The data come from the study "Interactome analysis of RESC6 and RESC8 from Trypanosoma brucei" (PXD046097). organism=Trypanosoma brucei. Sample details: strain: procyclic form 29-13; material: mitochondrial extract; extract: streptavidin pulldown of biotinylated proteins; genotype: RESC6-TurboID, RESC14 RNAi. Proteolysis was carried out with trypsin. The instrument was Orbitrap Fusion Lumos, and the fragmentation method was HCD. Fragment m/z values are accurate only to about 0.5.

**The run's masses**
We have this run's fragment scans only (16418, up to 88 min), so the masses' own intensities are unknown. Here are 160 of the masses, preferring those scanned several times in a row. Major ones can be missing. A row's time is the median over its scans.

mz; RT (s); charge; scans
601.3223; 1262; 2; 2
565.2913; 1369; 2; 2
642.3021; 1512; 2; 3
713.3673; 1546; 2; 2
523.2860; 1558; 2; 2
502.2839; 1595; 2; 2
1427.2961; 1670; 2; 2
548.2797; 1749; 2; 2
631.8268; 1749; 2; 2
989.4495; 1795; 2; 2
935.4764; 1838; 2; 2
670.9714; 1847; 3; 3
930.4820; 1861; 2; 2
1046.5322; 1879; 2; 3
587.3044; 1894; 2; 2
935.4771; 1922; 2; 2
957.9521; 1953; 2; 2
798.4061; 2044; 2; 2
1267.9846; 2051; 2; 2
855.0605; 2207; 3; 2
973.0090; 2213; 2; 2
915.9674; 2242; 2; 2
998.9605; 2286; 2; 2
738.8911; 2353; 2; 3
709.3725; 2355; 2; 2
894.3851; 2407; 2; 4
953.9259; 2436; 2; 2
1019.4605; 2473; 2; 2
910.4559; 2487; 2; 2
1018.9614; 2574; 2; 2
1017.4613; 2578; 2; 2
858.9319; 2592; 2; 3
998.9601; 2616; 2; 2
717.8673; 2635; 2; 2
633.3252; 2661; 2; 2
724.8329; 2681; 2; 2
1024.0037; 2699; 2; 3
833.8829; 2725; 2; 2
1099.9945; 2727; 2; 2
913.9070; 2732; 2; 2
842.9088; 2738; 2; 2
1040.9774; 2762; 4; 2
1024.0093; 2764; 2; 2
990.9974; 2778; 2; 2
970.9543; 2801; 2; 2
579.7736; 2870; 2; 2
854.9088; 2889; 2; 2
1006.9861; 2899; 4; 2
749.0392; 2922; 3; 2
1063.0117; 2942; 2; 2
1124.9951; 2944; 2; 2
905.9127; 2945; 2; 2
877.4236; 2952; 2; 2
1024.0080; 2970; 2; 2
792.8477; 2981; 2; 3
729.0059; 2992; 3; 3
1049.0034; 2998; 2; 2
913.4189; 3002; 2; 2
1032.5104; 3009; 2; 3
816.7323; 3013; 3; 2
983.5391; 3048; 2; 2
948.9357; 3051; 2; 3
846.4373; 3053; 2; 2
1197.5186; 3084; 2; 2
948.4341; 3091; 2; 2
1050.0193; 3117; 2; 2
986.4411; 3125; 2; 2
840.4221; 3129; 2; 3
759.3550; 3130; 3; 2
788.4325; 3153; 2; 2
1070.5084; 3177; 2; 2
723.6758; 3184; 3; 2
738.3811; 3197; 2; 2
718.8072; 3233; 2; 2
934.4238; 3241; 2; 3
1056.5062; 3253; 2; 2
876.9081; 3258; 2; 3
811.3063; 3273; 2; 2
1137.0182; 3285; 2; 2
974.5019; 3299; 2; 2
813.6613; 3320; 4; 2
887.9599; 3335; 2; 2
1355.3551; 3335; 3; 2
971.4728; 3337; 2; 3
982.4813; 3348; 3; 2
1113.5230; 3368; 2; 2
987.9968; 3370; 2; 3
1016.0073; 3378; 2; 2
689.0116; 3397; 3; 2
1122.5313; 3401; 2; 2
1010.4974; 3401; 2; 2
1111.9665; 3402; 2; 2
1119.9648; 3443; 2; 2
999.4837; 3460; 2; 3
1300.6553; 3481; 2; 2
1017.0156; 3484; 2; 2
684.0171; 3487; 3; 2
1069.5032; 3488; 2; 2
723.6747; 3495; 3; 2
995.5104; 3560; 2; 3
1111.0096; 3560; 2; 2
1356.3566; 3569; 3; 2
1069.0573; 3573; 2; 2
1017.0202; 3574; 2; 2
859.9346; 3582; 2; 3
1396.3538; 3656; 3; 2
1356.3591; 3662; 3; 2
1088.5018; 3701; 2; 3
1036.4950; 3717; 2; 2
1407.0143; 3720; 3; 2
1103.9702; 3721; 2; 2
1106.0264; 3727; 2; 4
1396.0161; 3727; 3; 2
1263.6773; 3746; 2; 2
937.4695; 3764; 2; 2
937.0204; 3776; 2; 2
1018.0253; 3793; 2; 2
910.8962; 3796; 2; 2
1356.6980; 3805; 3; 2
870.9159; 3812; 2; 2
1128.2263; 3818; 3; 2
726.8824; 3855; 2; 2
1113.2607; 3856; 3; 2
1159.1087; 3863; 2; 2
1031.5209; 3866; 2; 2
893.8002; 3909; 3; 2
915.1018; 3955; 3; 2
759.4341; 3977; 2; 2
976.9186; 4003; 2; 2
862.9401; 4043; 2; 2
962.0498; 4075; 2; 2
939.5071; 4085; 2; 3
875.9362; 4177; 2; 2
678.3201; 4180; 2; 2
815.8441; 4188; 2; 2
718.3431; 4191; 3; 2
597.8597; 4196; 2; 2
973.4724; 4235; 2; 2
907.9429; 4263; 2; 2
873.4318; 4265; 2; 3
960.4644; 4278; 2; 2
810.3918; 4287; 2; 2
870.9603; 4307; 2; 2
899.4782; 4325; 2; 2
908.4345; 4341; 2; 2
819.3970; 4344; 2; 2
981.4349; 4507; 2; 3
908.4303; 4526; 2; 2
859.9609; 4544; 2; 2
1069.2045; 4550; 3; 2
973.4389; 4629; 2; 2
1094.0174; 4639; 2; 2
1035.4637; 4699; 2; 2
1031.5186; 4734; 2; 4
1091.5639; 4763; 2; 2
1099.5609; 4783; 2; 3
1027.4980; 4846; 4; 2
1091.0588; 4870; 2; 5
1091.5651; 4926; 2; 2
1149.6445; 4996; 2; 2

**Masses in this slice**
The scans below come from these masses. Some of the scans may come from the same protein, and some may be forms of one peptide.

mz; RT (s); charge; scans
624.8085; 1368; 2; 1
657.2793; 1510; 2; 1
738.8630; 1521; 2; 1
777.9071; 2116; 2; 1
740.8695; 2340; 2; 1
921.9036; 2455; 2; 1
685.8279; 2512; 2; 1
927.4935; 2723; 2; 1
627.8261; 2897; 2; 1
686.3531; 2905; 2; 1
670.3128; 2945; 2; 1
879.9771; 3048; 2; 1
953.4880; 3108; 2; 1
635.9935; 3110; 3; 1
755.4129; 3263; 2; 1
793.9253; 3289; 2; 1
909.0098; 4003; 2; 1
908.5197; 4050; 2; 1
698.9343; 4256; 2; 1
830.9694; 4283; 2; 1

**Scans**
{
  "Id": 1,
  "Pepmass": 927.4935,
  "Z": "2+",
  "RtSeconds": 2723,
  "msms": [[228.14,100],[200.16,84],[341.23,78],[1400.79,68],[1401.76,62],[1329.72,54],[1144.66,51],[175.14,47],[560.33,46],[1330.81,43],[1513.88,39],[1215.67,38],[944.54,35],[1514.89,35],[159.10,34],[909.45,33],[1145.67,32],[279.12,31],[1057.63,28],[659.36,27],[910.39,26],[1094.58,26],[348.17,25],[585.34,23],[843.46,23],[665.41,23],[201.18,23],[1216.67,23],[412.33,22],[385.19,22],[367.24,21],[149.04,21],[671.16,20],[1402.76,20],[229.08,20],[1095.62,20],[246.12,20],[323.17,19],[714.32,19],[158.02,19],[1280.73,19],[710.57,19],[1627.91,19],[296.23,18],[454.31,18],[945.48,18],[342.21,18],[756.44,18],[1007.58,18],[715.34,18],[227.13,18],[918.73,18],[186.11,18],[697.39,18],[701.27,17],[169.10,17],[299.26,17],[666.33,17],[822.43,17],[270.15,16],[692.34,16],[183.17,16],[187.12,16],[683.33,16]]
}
Peak identities: b2 228.14; a2 200.16; b3 341.23; y13 1400.79; y13 iso1 1401.76; y12 1329.72; y10 1144.66; y1 175.14; y12 iso1 1330.81; y14 1513.88; y11 1215.67; y8 944.54; y14 iso1 1514.89; y10 iso1 1145.67; y9 1057.63; y5 585.34; y7 843.46; y12++ 665.41; y11 iso1 1216.67; y6 714.32; b7 710.57; b4 454.31; y8 iso1 945.48; parent-H2O++ 918.73; y6-NH3 697.39
Best hit: NILLANASLTEEHSSVR (very strong)
Protein: Uncharacterized protein (Tb05.27M3.474, Q57Z60)

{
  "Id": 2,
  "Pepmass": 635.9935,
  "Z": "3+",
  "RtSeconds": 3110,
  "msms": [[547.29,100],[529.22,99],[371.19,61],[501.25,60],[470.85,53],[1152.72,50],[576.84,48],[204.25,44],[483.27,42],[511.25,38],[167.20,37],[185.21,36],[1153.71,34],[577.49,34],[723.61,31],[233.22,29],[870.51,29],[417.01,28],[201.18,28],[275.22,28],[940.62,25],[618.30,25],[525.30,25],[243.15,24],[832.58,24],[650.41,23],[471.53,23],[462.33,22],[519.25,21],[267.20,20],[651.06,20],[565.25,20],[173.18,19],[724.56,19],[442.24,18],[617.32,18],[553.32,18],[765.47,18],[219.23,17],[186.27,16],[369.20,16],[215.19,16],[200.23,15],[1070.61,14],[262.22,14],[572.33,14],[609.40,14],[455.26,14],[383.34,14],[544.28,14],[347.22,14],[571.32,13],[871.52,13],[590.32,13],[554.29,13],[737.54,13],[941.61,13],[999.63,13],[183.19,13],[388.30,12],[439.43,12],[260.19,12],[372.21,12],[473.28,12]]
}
Peak identities: b3-H2O or y4-NH3 371.19; y9++ 470.85; y11 1152.72; y11++ 576.84; y2 204.25; y13+++ 483.27; y11 iso1 1153.71; a2 233.22; y3 275.22; y9 940.62; b2-H2O 243.15; y12++ 650.41; b9++ or y10-H2O++ 519.25; b4-H2O 442.24; b5-NH3 590.32; y9 iso1 941.61; y4 388.30
Best hit: EMQAFFPDARPVEIAGK (strong)
Protein: Prolyl endopeptidase-like (Tb07.26A24.30, Q57XB0)

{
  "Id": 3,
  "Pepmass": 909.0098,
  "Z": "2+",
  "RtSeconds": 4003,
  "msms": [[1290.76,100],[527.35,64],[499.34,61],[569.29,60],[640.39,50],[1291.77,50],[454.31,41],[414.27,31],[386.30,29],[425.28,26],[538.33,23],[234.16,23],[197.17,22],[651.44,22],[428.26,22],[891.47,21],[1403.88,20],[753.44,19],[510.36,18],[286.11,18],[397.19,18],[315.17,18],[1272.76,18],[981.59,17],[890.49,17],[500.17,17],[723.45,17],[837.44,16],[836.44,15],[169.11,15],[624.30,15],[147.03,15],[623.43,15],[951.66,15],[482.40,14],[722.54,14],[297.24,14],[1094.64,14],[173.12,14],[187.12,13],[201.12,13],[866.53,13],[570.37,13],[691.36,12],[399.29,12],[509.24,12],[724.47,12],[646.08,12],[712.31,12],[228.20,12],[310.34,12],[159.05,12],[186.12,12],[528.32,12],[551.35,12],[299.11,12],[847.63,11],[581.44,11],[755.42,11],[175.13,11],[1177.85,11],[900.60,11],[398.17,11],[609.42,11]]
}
Peak identities: y12 1290.76; b5 527.35; a5 499.34; y5 569.29; y6 640.39; y12 iso1 1291.77; y4 454.31; b4 414.27; a4 386.30; y2 234.16; y13 1403.88; y7 753.44; b5-NH3 510.36; y3 or b4-NH3 397.19; b3 315.17; y12-H2O 1272.76; y9 981.59; b7 723.45; b2-NH3 169.11; b6 624.30; y1 147.03; b9 951.66; b3-H2O 297.24; y10 1094.64; y8 866.53; y5 iso1 570.37; y12++ 646.08; b2 186.12; b5 iso1 528.32; b11 1177.85
Best hit: KGEVLPVIDLLAN[+0.9840]GYSK (strong)
Protein: Large ribosomal subunit protein uL15 (RPL27A, O15883)

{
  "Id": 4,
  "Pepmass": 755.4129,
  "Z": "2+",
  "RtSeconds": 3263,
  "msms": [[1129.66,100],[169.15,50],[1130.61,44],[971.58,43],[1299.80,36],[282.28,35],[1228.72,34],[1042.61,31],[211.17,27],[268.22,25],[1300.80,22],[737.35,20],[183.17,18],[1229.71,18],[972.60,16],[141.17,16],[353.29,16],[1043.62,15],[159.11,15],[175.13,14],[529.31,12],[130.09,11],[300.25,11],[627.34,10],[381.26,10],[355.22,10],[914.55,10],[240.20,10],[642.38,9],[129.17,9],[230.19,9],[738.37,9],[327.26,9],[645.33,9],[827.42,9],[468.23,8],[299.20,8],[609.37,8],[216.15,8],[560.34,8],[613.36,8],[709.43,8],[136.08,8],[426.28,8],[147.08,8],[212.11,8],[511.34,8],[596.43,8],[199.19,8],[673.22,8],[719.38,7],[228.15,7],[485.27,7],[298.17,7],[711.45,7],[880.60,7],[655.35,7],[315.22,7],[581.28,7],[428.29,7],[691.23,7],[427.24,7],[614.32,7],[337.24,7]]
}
Peak identities: y10 1129.66; y10 iso1 1130.61; y8 971.58; y12 1299.80; b3 282.28; y11 1228.72; y9 1042.61; b2 211.17; y12 iso1 1300.80; a2 183.17; y11 iso1 1229.71; y8 iso1 972.60; a4 353.29; y9 iso1 1043.62; y1 175.13; b4 381.26; y7 914.55; y6 827.42; b5 or y3-NH3 468.23; y4 613.36; y5-NH3 709.43; imm Y 136.08; a6 511.34; b7 596.43; y3 485.27; b10-NH3 880.60
Best hit: LPAVSAGSTLQYFR (very strong)
Protein: Uncharacterized protein (Tb05.27M3.474, Q57Z60)

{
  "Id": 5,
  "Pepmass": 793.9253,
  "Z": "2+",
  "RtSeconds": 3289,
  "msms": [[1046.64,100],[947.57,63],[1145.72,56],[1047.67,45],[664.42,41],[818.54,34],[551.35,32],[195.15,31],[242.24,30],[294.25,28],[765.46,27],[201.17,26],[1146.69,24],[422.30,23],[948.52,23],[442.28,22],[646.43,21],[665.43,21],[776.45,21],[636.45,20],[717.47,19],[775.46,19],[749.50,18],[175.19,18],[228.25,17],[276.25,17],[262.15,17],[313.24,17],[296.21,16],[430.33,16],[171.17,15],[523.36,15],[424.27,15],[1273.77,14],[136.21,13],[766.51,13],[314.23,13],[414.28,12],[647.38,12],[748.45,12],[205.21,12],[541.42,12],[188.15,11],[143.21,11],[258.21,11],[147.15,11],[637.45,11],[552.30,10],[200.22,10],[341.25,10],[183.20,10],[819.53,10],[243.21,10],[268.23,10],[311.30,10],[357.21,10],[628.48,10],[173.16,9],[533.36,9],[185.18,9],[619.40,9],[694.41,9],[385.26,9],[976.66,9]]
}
Peak identities: y10 1046.64; y9 947.57; y11 1145.72; y10 iso1 1047.67; y8 818.54; b2 201.17; y11 iso1 1146.69; y9 iso1 948.52; b4 442.28; y6 646.43; y7 717.47; y1 175.19; b3-H2O 296.21; y4 430.33; b5-H2O 523.36; b4-H2O 424.27; y12 1273.77; b3 314.23; a4 414.28; b5 541.42; y3-H2O 341.25; b2-H2O 183.20; y8 iso1 819.53; y6-H2O or y12-H2O++ 628.48; a2 173.16
Best hit: EALQVVETASEAALR (very strong)
Protein: Uncharacterized protein (Tb05.27M3.474, Q57Z60)

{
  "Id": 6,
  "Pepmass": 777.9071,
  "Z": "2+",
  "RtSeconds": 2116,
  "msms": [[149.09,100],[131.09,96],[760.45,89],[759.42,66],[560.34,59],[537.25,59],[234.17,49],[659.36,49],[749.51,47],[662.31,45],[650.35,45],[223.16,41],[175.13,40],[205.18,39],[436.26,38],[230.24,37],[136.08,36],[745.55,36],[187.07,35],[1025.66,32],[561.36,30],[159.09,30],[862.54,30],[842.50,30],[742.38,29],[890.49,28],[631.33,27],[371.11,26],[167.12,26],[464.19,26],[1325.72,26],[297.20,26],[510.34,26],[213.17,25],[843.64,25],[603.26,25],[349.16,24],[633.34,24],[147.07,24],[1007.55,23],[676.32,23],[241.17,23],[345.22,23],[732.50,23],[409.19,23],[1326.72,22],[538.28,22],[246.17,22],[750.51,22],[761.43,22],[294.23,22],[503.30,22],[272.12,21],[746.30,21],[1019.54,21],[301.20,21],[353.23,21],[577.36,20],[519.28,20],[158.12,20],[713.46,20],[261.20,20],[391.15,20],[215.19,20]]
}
Peak identities: b10++ 560.34; y5 537.25; y2 234.17; y7 749.51; y6 650.35; y4 436.26; b2 230.24; imm Y 136.08; y9 1025.66; y8 862.54; y12 1325.72; b2-NH3 213.17; y3 349.16; y6-NH3 633.34; y1 147.07; y9-H2O 1007.55; b6-NH3 676.32; b3 345.22; y12 iso1 1326.72; y5 iso1 538.28; y7 iso1 750.51; y5-H2O 519.28
Best hit: TKDNAYIVITSDSK (very strong)
Protein: Prolyl endopeptidase-like (Tb07.26A24.30, Q57XB0)

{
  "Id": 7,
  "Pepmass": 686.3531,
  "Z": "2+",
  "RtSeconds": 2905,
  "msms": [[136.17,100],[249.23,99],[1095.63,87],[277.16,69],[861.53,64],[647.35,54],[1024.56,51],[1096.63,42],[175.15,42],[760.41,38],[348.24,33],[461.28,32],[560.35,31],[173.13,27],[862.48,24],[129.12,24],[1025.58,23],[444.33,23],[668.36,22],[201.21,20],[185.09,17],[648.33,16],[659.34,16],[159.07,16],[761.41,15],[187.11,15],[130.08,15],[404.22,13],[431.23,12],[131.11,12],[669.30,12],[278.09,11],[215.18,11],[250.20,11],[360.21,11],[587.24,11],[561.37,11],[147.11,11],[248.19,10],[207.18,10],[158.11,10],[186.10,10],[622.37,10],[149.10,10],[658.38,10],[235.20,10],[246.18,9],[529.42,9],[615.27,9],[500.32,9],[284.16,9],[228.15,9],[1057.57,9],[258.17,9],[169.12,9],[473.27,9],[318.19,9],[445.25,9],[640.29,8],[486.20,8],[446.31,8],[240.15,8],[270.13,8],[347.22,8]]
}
Peak identities: a2 249.23; y11 1095.63; b2 277.16; y9 861.53; y7 647.35; y10 1024.56; y11 iso1 1096.63; y1 175.15; y8 760.41; b3 348.24; y5 461.28; y6 560.35; y9 iso1 862.48; y7 iso1 648.33; y8 iso1 761.41; y4 404.22; y9++ 431.23; y6 iso1 561.37; y1-NH3 158.11; y3 347.22
Best hit: YLAYTLSVGGGDR (very strong)
Protein: Prolyl endopeptidase-like (Tb07.26A24.30, Q57XB0)

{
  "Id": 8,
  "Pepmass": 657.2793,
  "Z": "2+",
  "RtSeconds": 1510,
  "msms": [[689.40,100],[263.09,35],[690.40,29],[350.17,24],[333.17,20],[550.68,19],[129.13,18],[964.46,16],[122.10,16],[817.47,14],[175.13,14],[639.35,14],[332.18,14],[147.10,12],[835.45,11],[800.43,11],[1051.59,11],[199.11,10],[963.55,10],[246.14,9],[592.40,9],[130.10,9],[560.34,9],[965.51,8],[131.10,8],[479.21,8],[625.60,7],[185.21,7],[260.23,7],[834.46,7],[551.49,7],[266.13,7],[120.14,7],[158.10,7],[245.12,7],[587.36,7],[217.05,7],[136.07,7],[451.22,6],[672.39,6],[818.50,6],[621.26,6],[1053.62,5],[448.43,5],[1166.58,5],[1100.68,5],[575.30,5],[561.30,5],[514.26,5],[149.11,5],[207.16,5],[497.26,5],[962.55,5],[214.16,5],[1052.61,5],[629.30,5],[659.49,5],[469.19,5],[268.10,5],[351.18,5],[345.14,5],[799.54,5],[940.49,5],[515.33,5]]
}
Peak identities: y7 689.40; b2 263.09; y7 iso1 690.40; b3 350.17; y3 333.17; y9 964.46; y8 817.47; y1 175.13; b3-H2O 332.18; y8-NH3 800.43; y10 1051.59; y2 246.14; y6 592.40; y9 iso1 965.51; b4-H2O 479.21; y1-NH3 158.10; b2-H2O 245.12; y7-NH3 672.39; y8 iso1 818.50; y11 1166.58; y6-NH3 575.30; b4 497.26; y10 iso1 1052.61; a4 469.19; b3 iso1 351.18
Best hit: M[+15.9949]DSFQPGSDSAR (very strong)
Protein: Multifunctional fusion protein (Tb10.70.4280, Q38BS5)

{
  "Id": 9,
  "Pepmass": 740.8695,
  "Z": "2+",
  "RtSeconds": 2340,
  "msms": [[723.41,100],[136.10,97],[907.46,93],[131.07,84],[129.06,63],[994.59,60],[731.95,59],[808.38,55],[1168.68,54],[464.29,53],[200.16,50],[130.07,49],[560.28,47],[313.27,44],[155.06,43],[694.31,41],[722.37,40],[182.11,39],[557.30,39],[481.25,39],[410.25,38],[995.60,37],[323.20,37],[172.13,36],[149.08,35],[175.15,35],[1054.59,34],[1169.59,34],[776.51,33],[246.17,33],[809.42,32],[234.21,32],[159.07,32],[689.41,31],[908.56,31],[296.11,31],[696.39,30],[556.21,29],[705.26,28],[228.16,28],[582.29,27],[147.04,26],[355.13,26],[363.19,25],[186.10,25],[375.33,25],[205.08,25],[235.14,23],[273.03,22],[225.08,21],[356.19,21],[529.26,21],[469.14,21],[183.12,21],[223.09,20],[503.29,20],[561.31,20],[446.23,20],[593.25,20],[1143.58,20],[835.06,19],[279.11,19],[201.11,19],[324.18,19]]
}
Peak identities: y8 907.46; y1-H2O 129.06; parent-H2O++ 731.95; y7 808.38; y10 1168.68; y4 464.29; b2 200.16; b3 313.27; y6 694.31; b2-H2O 182.11; b5-NH3 557.30; b4-NH3 410.25; a2 172.13; y9 1054.59; y10 iso1 1169.59; y7 iso1 809.42; y8 iso1 908.56; b5-H2O 556.21; y1 147.04; y3 363.19; y4-H2O 446.23; y5 593.25
Best hit: QAINFVNTETSEK (very strong)
Protein: Uncharacterized protein (Tb05.27M3.474, Q57Z60)

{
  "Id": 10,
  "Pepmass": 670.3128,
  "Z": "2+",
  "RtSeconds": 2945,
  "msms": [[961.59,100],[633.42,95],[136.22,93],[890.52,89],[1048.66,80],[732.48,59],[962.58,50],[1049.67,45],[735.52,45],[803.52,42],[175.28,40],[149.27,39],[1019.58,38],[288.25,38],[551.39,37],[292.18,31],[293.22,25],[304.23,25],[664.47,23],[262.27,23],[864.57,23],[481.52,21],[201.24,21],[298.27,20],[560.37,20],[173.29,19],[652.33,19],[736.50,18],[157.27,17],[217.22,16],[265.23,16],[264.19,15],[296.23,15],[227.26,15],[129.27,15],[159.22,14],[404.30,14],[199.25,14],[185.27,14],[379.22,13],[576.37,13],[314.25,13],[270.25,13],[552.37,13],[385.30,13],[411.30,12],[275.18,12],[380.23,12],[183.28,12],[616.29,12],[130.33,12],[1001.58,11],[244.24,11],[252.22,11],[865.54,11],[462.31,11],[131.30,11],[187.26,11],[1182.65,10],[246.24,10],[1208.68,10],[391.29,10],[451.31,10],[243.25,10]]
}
Peak identities: y8 961.59; y9 1048.66; y8 iso1 962.58; y9 iso1 1049.67; y6 735.52; y1 175.28; b9-H2O 1019.58; y4 551.39; b2 292.18; y5 664.47; y7 864.57; y8++ 481.52; y6 iso1 736.50; y1-H2O 157.27; a2 264.19; y3 404.30; b3 379.22; y4 iso1 552.37; y7 iso1 865.54; y10 1208.68
Best hit: MC[+57.0215]SPEAIFTQR (very strong)
Protein: Prolyl endopeptidase-like (Tb07.26A24.30, Q57XB0)

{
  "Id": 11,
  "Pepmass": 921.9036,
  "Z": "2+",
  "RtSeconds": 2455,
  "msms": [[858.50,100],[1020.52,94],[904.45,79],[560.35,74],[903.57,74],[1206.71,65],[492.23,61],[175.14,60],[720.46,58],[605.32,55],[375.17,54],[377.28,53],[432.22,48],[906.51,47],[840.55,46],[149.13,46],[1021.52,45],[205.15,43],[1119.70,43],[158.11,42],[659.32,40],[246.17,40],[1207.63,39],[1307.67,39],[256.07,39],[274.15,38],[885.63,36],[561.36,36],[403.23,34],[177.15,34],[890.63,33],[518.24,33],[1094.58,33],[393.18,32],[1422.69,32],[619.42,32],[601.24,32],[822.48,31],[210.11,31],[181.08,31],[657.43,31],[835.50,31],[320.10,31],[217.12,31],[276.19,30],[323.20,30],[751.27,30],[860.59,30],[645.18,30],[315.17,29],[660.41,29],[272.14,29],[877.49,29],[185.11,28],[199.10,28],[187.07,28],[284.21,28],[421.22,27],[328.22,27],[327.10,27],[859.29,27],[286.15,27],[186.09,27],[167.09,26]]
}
Peak identities: y9 1020.52; y10++ 560.35; y11 1206.71; y4 492.23; y6 720.46; y5 605.32; y3 377.28; y8 906.51; y9 iso1 1021.52; y10 1119.70; a3 246.17; y11 iso1 1207.63; y12 1307.67; b3-H2O 256.07; b3 274.15; b4-H2O 403.23; b5-H2O 518.24; y13 1422.69; y7 835.50; b2 217.12; y2 276.19; b2-H2O 199.10; b4 421.22
Best hit: ESGFDTSVNADDIDTEK (very strong)
Protein: Uncharacterized protein (Tb05.27M3.474, Q57Z60)

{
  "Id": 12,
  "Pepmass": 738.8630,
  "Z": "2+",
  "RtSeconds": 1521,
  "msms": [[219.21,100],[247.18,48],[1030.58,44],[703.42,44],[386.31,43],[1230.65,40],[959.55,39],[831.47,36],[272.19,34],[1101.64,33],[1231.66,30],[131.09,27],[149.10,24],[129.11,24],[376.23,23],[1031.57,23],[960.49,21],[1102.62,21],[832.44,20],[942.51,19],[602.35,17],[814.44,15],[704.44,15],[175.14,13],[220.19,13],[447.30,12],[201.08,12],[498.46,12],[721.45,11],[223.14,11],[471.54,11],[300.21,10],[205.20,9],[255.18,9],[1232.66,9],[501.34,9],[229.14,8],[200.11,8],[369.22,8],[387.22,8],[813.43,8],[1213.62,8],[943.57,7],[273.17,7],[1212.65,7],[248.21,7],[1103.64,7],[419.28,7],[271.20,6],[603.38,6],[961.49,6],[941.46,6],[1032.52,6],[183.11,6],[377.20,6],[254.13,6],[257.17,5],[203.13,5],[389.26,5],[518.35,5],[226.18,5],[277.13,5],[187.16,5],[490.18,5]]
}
Peak identities: a2 219.21; b2 247.18; y9 1030.58; y6 703.42; y3 386.31; y11 1230.65; y8 959.55; y7 831.47; y2 272.19; y10 1101.64; y11 iso1 1231.66; b3 376.23; y9 iso1 1031.57; y8 iso1 960.49; y10 iso1 1102.62; y7 iso1 832.44; y8-NH3 942.51; y5 602.35; y7-NH3 814.44; y6 iso1 704.44; y1 175.14; b4 447.30; y8-H2O++ 471.54; y2-NH3 255.18; y4 501.34; b2-H2O 229.14; y3-NH3 369.22; y3 iso1 387.22; y7-H2O 813.43; y11-NH3 1213.62; y8-NH3 iso1 943.57; y11-H2O 1212.65; a4 419.28; y5 iso1 603.38; y8-H2O 941.46; b3 iso1 377.20; b5 518.35
Best hit: FVEAAQQTTDNPR (very strong)
Protein: Uncharacterized protein (Tb05.27M3.474, Q57Z60)

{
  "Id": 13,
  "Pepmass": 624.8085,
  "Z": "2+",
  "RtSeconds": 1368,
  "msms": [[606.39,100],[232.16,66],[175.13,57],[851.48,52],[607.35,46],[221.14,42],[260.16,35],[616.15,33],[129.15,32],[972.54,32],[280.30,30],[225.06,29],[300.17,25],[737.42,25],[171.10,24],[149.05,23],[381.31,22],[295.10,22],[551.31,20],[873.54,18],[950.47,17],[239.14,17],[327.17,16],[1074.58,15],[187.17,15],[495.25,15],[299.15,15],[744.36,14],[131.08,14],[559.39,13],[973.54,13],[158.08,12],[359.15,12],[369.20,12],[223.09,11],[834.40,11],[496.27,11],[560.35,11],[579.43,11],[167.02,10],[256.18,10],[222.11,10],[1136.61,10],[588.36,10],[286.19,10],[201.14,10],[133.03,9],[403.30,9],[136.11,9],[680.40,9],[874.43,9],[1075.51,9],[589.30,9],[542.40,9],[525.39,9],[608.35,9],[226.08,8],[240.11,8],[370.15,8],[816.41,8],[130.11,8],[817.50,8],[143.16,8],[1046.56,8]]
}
Peak identities: a2 232.16; y1 175.13; b2 260.16; parent-H2O++ 616.15; y6++ 381.31; b9 1074.58; y8++ 495.25; y6-NH3 744.36; y4 559.39; y1-NH3 158.08; b3 359.15; y2-H2O 286.19; a1 133.03; y3 403.30; b9 iso1 1075.51; y4-NH3 542.40
Best hit: C[+57.0215]VVESDRVER (strong)
Protein: Uncharacterized protein (Tb05.27M3.474, Q57Z60)

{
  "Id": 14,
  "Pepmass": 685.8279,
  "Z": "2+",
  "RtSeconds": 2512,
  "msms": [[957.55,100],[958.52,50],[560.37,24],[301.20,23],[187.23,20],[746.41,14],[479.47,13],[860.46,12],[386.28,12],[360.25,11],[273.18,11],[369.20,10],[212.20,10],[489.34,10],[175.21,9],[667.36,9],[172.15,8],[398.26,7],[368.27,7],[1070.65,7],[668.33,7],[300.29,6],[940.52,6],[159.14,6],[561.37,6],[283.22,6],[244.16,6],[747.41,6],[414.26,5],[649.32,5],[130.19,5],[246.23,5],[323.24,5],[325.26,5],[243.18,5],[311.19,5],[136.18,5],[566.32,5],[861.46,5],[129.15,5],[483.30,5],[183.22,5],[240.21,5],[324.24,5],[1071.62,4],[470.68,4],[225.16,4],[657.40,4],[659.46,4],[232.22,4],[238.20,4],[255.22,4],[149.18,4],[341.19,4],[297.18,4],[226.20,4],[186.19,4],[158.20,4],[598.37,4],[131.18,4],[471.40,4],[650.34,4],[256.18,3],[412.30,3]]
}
Peak identities: y8 957.55; y8 iso1 958.52; y5 560.37; b4 301.20; y6 746.41; y8++ 479.47; y7 860.46; a5 386.28; y3 360.25; a4 273.18; y4 489.34; y1 175.21; b3 172.15; y9 1070.65; y8-NH3 940.52; imm W 159.14; y5 iso1 561.37; b4-H2O 283.22; y6 iso1 747.41; b5 414.26; y7 iso1 861.46; a6 483.30; y9 iso1 1071.62; y12++ 657.40; y2 232.22; y1-NH3 158.20; y4-H2O 471.40
Best hit: GGGELPNWAEQGR (very strong)
Protein: Prolyl endopeptidase-like (Tb07.26A24.30, Q57XB0)

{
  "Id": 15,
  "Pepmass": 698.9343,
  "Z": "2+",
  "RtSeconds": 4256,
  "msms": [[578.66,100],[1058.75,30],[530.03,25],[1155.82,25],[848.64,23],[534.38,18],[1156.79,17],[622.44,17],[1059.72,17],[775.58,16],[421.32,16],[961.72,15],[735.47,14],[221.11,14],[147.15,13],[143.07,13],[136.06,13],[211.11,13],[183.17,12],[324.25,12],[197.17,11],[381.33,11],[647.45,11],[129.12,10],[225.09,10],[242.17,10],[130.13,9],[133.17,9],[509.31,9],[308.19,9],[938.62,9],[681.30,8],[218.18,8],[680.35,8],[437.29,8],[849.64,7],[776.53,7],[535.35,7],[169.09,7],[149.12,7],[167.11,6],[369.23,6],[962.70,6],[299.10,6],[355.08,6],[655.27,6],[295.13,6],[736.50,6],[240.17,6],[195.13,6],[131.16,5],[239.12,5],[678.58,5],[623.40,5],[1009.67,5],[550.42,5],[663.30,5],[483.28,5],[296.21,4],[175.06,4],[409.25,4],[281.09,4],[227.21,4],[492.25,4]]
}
Peak identities: y10++ 578.66; y9 1058.75; y9++ 530.03; y10 1155.82; y7 848.64; y10 iso1 1156.79; y5 622.44; y9 iso1 1059.72; b8 775.58; y8 961.72; y6 735.47; y1 147.15; b2 143.07; imm Y 136.06; y3 381.33; y1-H2O 129.12; b3 242.17; y4 509.31; y2 218.18; y7 iso1 849.64; b8 iso1 776.53; y8 iso1 962.70; y6 iso1 736.50; y5 iso1 623.40; y4-NH3 492.25
Best hit: AAVPPLLILQYAK (very strong)
Protein: Uncharacterized protein (Tb05.27M3.474, Q57Z60)

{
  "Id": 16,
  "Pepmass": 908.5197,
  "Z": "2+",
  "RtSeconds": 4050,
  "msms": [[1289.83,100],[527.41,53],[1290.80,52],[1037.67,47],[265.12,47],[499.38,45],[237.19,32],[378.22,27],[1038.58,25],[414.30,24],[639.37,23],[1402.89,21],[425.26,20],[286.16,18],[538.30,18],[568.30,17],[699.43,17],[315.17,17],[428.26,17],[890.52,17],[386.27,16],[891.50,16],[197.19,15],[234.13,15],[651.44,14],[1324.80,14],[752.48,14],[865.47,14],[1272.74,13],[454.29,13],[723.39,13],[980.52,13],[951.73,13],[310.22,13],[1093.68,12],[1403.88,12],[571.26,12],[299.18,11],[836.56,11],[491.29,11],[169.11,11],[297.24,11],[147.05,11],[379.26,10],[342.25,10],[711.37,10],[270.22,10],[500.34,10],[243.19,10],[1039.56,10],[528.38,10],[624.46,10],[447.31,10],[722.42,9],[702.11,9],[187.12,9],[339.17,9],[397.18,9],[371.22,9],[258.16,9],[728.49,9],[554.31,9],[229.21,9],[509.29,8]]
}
Relative to scan 3, this peptide measures about 0.98 Da lighter. The peaks in common include that scan's b4, b5, b6, b7, b9, y1, y2 and y4.
Peak identities: y12 1289.83; b5 527.41; y12 iso1 1290.80; a5 499.38; b4 414.30; y6 639.37; y13 1402.89; y5 568.30; b3 315.17; a4 386.27; y2 234.13; y7 752.48; y8 865.47; y12-NH3 1272.74; y4 454.29; b7 723.39; y9 980.52; b9 951.73; y10 1093.68; y13 iso1 1403.88; b8 836.56; b2-NH3 169.11; b3-H2O 297.24; y1 147.05; b5 iso1 528.38; b6 624.46; y13++ 702.11; y3 or b4-NH3 397.18; b5-H2O 509.29
Best hit: KGEVLPVIDLLANGYSK (very strong)
Protein: Large ribosomal subunit protein uL15 (RPL27A, O15883)

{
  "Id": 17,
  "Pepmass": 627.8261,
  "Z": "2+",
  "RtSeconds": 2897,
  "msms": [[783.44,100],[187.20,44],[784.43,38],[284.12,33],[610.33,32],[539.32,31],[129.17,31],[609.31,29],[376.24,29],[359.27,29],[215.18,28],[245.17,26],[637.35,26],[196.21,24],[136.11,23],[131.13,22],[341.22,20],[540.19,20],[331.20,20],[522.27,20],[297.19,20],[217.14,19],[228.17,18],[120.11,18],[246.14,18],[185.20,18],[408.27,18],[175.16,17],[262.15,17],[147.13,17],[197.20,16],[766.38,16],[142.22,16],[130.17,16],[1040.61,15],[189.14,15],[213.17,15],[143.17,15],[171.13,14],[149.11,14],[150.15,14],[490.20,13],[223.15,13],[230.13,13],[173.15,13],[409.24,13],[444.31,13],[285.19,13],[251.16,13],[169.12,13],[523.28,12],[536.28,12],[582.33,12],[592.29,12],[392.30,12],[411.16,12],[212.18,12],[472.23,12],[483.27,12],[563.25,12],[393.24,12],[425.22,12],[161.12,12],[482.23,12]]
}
Peak identities: y6 783.44; a2 187.20; y6 iso1 784.43; b3-H2O 284.12; y4 539.32; y1-H2O 129.17; y3 376.24; b4 359.27; b2 215.18; y2-NH3 245.17; imm Y 136.11; b4-H2O 341.22; a4 331.20; y4-NH3 522.27; imm F 120.11; y2 262.15; y1 147.13; y6-NH3 766.38; y9 1040.61; y6++ 392.30
Best hit: ITSGIPFYNDK (very strong)
Protein: Uncharacterized protein (Tb05.27M3.474, Q57Z60)

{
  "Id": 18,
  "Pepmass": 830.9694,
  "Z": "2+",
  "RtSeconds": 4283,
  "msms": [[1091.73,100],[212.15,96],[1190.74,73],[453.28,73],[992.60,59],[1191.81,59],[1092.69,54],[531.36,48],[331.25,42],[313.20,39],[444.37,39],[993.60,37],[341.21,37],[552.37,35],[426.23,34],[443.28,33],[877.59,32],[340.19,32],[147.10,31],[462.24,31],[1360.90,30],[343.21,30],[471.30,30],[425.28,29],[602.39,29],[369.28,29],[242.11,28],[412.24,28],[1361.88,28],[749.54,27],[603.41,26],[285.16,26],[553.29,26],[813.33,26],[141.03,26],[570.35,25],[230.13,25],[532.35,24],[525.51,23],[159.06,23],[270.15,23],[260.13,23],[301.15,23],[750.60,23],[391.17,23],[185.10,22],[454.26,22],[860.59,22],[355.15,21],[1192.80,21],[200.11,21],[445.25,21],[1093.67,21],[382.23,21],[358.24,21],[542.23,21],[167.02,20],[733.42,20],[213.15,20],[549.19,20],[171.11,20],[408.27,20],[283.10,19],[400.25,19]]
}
Peak identities: y10 1091.73; b3-H2O 212.15; y11 1190.74; b6-H2O 453.28; y9 992.60; y11 iso1 1191.81; y10 iso1 1092.69; y5 531.36; y3 331.25; y3-H2O 313.20; y4 444.37; y9 iso1 993.60; b7-H2O 552.37; a6 443.28; y8 877.59; b5-H2O 340.19; y1 147.10; y13 1360.90; b6 471.30; y6 602.39; y13 iso1 1361.88; y7 749.54; b2-H2O 141.03; b7 570.35; b3 230.13; b2 159.06; y2 260.13; b4 301.15; b6-H2O iso1 454.26; y8-NH3 860.59; b5 358.24; b4-H2O 283.10
Best hit: GTAAGLVVDQFASLAIK (very strong)
Protein: Uncharacterized protein (Tb05.27M3.474, Q57Z60)

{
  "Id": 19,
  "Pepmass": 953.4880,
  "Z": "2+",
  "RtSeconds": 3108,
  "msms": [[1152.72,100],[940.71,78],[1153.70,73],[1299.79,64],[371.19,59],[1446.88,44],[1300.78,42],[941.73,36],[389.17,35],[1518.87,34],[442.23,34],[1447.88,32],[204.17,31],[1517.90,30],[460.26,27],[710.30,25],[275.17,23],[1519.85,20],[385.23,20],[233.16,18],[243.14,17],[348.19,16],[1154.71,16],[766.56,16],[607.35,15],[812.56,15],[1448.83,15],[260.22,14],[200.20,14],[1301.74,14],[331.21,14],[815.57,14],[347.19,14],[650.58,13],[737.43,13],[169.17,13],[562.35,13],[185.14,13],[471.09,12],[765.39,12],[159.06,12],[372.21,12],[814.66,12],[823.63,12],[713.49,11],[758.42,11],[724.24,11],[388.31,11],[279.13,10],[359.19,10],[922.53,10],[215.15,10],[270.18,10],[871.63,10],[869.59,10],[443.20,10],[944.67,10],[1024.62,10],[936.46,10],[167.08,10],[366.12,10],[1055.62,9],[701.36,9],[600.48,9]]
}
Same neutral mass as scan 2, at another charge and at about the same time. Recurring here: that scan's y2, y3, y4, y9, y9++, y11 and y12++.
Peak identities: y11 1152.72; y9 940.71; y11 iso1 1153.70; y12 1299.79; b3-H2O 371.19; y13 1446.88; y12 iso1 1300.78; y9 iso1 941.73; b3 389.17; b13 1518.87; b4-H2O 442.23; y13 iso1 1447.88; y2 204.17; y14 1517.90; b4 460.26; y3 275.17; b13 iso1 1519.85; a2 233.16; b2-H2O 243.14; b5 607.35; y12++ 650.58; b6-NH3 737.43; y9++ 471.09; y15-H2O++ 814.66; y15++ 823.63; y7 713.49; y13++ 724.24; y4 388.31; y8 869.59; parent-H2O++ 944.67; y10 1055.62
Best hit: EMQAFFPDARPVEIAGK (very strong)
Protein: Prolyl endopeptidase-like (Tb07.26A24.30, Q57XB0)

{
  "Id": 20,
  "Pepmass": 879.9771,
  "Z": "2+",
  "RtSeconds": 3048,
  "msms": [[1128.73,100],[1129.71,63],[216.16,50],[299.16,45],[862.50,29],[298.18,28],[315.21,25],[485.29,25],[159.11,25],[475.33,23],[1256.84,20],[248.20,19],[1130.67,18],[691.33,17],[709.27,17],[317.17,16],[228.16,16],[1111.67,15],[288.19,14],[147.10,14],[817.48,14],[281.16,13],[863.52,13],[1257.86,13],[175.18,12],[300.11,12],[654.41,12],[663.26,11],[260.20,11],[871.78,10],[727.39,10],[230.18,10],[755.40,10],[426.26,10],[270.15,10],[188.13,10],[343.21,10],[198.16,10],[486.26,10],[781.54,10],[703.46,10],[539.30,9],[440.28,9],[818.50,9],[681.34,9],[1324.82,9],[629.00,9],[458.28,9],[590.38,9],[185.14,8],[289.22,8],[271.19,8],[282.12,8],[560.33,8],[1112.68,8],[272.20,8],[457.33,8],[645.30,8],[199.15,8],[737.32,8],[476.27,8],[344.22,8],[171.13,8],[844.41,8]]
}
Peak identities: y10 1128.73; y10 iso1 1129.71; b2 216.16; b3-H2O 299.16; b4-H2O 485.29; imm W 159.11; y4 475.33; y11 1256.84; y2 248.20; b3 317.17; y10-NH3 1111.67; y1 147.10; y7 817.48; y11 iso1 1257.86; y2-H2O 230.18; a2 188.13; b2-H2O 198.16; y6 703.46; y7 iso1 818.50; y11++ 629.00; y4-NH3 458.28; y5 590.38; y10-NH3 iso1 1112.68; y4-H2O 457.33; y4 iso1 476.27
Best hit: NTTWKPTINLDNLTK (very strong)
Protein: Large ribosomal subunit protein uL15 (RPL27A, O15883)

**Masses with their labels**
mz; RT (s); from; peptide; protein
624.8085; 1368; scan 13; C[+57.0215]VVESDRVER; Tb05.27M3.474
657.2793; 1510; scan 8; M[+15.9949]DSFQPGSDSAR; Multifunctional fusion protein (Q38BS5)
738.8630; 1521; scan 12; FVEAAQQTTDNPR; Tb05.27M3.474
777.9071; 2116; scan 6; TKDNAYIVITSDSK; Tb07.26A24.30
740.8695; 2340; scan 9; QAINFVNTETSEK; Tb05.27M3.474
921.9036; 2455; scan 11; ESGFDTSVNADDIDTEK; Tb05.27M3.474
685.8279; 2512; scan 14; GGGELPNWAEQGR; Tb07.26A24.30
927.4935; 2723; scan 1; NILLANASLTEEHSSVR; Tb05.27M3.474
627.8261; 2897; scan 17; ITSGIPFYNDK; Tb05.27M3.474
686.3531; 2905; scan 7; YLAYTLSVGGGDR; Tb07.26A24.30
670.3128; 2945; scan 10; MC[+57.0215]SPEAIFTQR; Tb07.26A24.30
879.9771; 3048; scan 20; NTTWKPTINLDNLTK; RPL27A
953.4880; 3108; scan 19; EMQAFFPDARPVEIAGK; Tb07.26A24.30
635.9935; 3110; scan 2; EMQAFFPDARPVEIAGK; Tb07.26A24.30
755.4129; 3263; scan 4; LPAVSAGSTLQYFR; Tb05.27M3.474
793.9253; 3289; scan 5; EALQVVETASEAALR; Tb05.27M3.474
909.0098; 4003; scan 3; KGEVLPVIDLLAN[+0.9840]GYSK; RPL27A
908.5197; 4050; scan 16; KGEVLPVIDLLANGYSK; RPL27A
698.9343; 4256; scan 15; AAVPPLLILQYAK; Tb05.27M3.474
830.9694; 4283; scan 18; GTAAGLVVDQFASLAIK; Tb05.27M3.474

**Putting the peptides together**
- Scans 1, 4, 5, 9, 11, 12, 13, 15, 17 and 18: 10 peptides of Uncharacterized protein (Tb05.27M3.474, Q57Z60). These scans cover residues 178-194, 886-900, 1245-1255, 2502-2518, 2950-2959, 3153-3166, 3307-3319, 3760-3772, 4125-4137 and 4582-4598 of its 4692 residues.
- Scans 2, 6, 7, 10, 14 and 19: 5 peptides of Prolyl endopeptidase-like (Tb07.26A24.30, Q57XB0). These scans cover residues 187-199, 277-290, 308-324, 477-487 and 582-594 of its 904 residues.
- Scans 3, 16 and 20: 2 peptides of Large ribosomal subunit protein uL15 (RPL27A, O15883). These scans cover residues 66-80 and 92-108 of its 145 residues.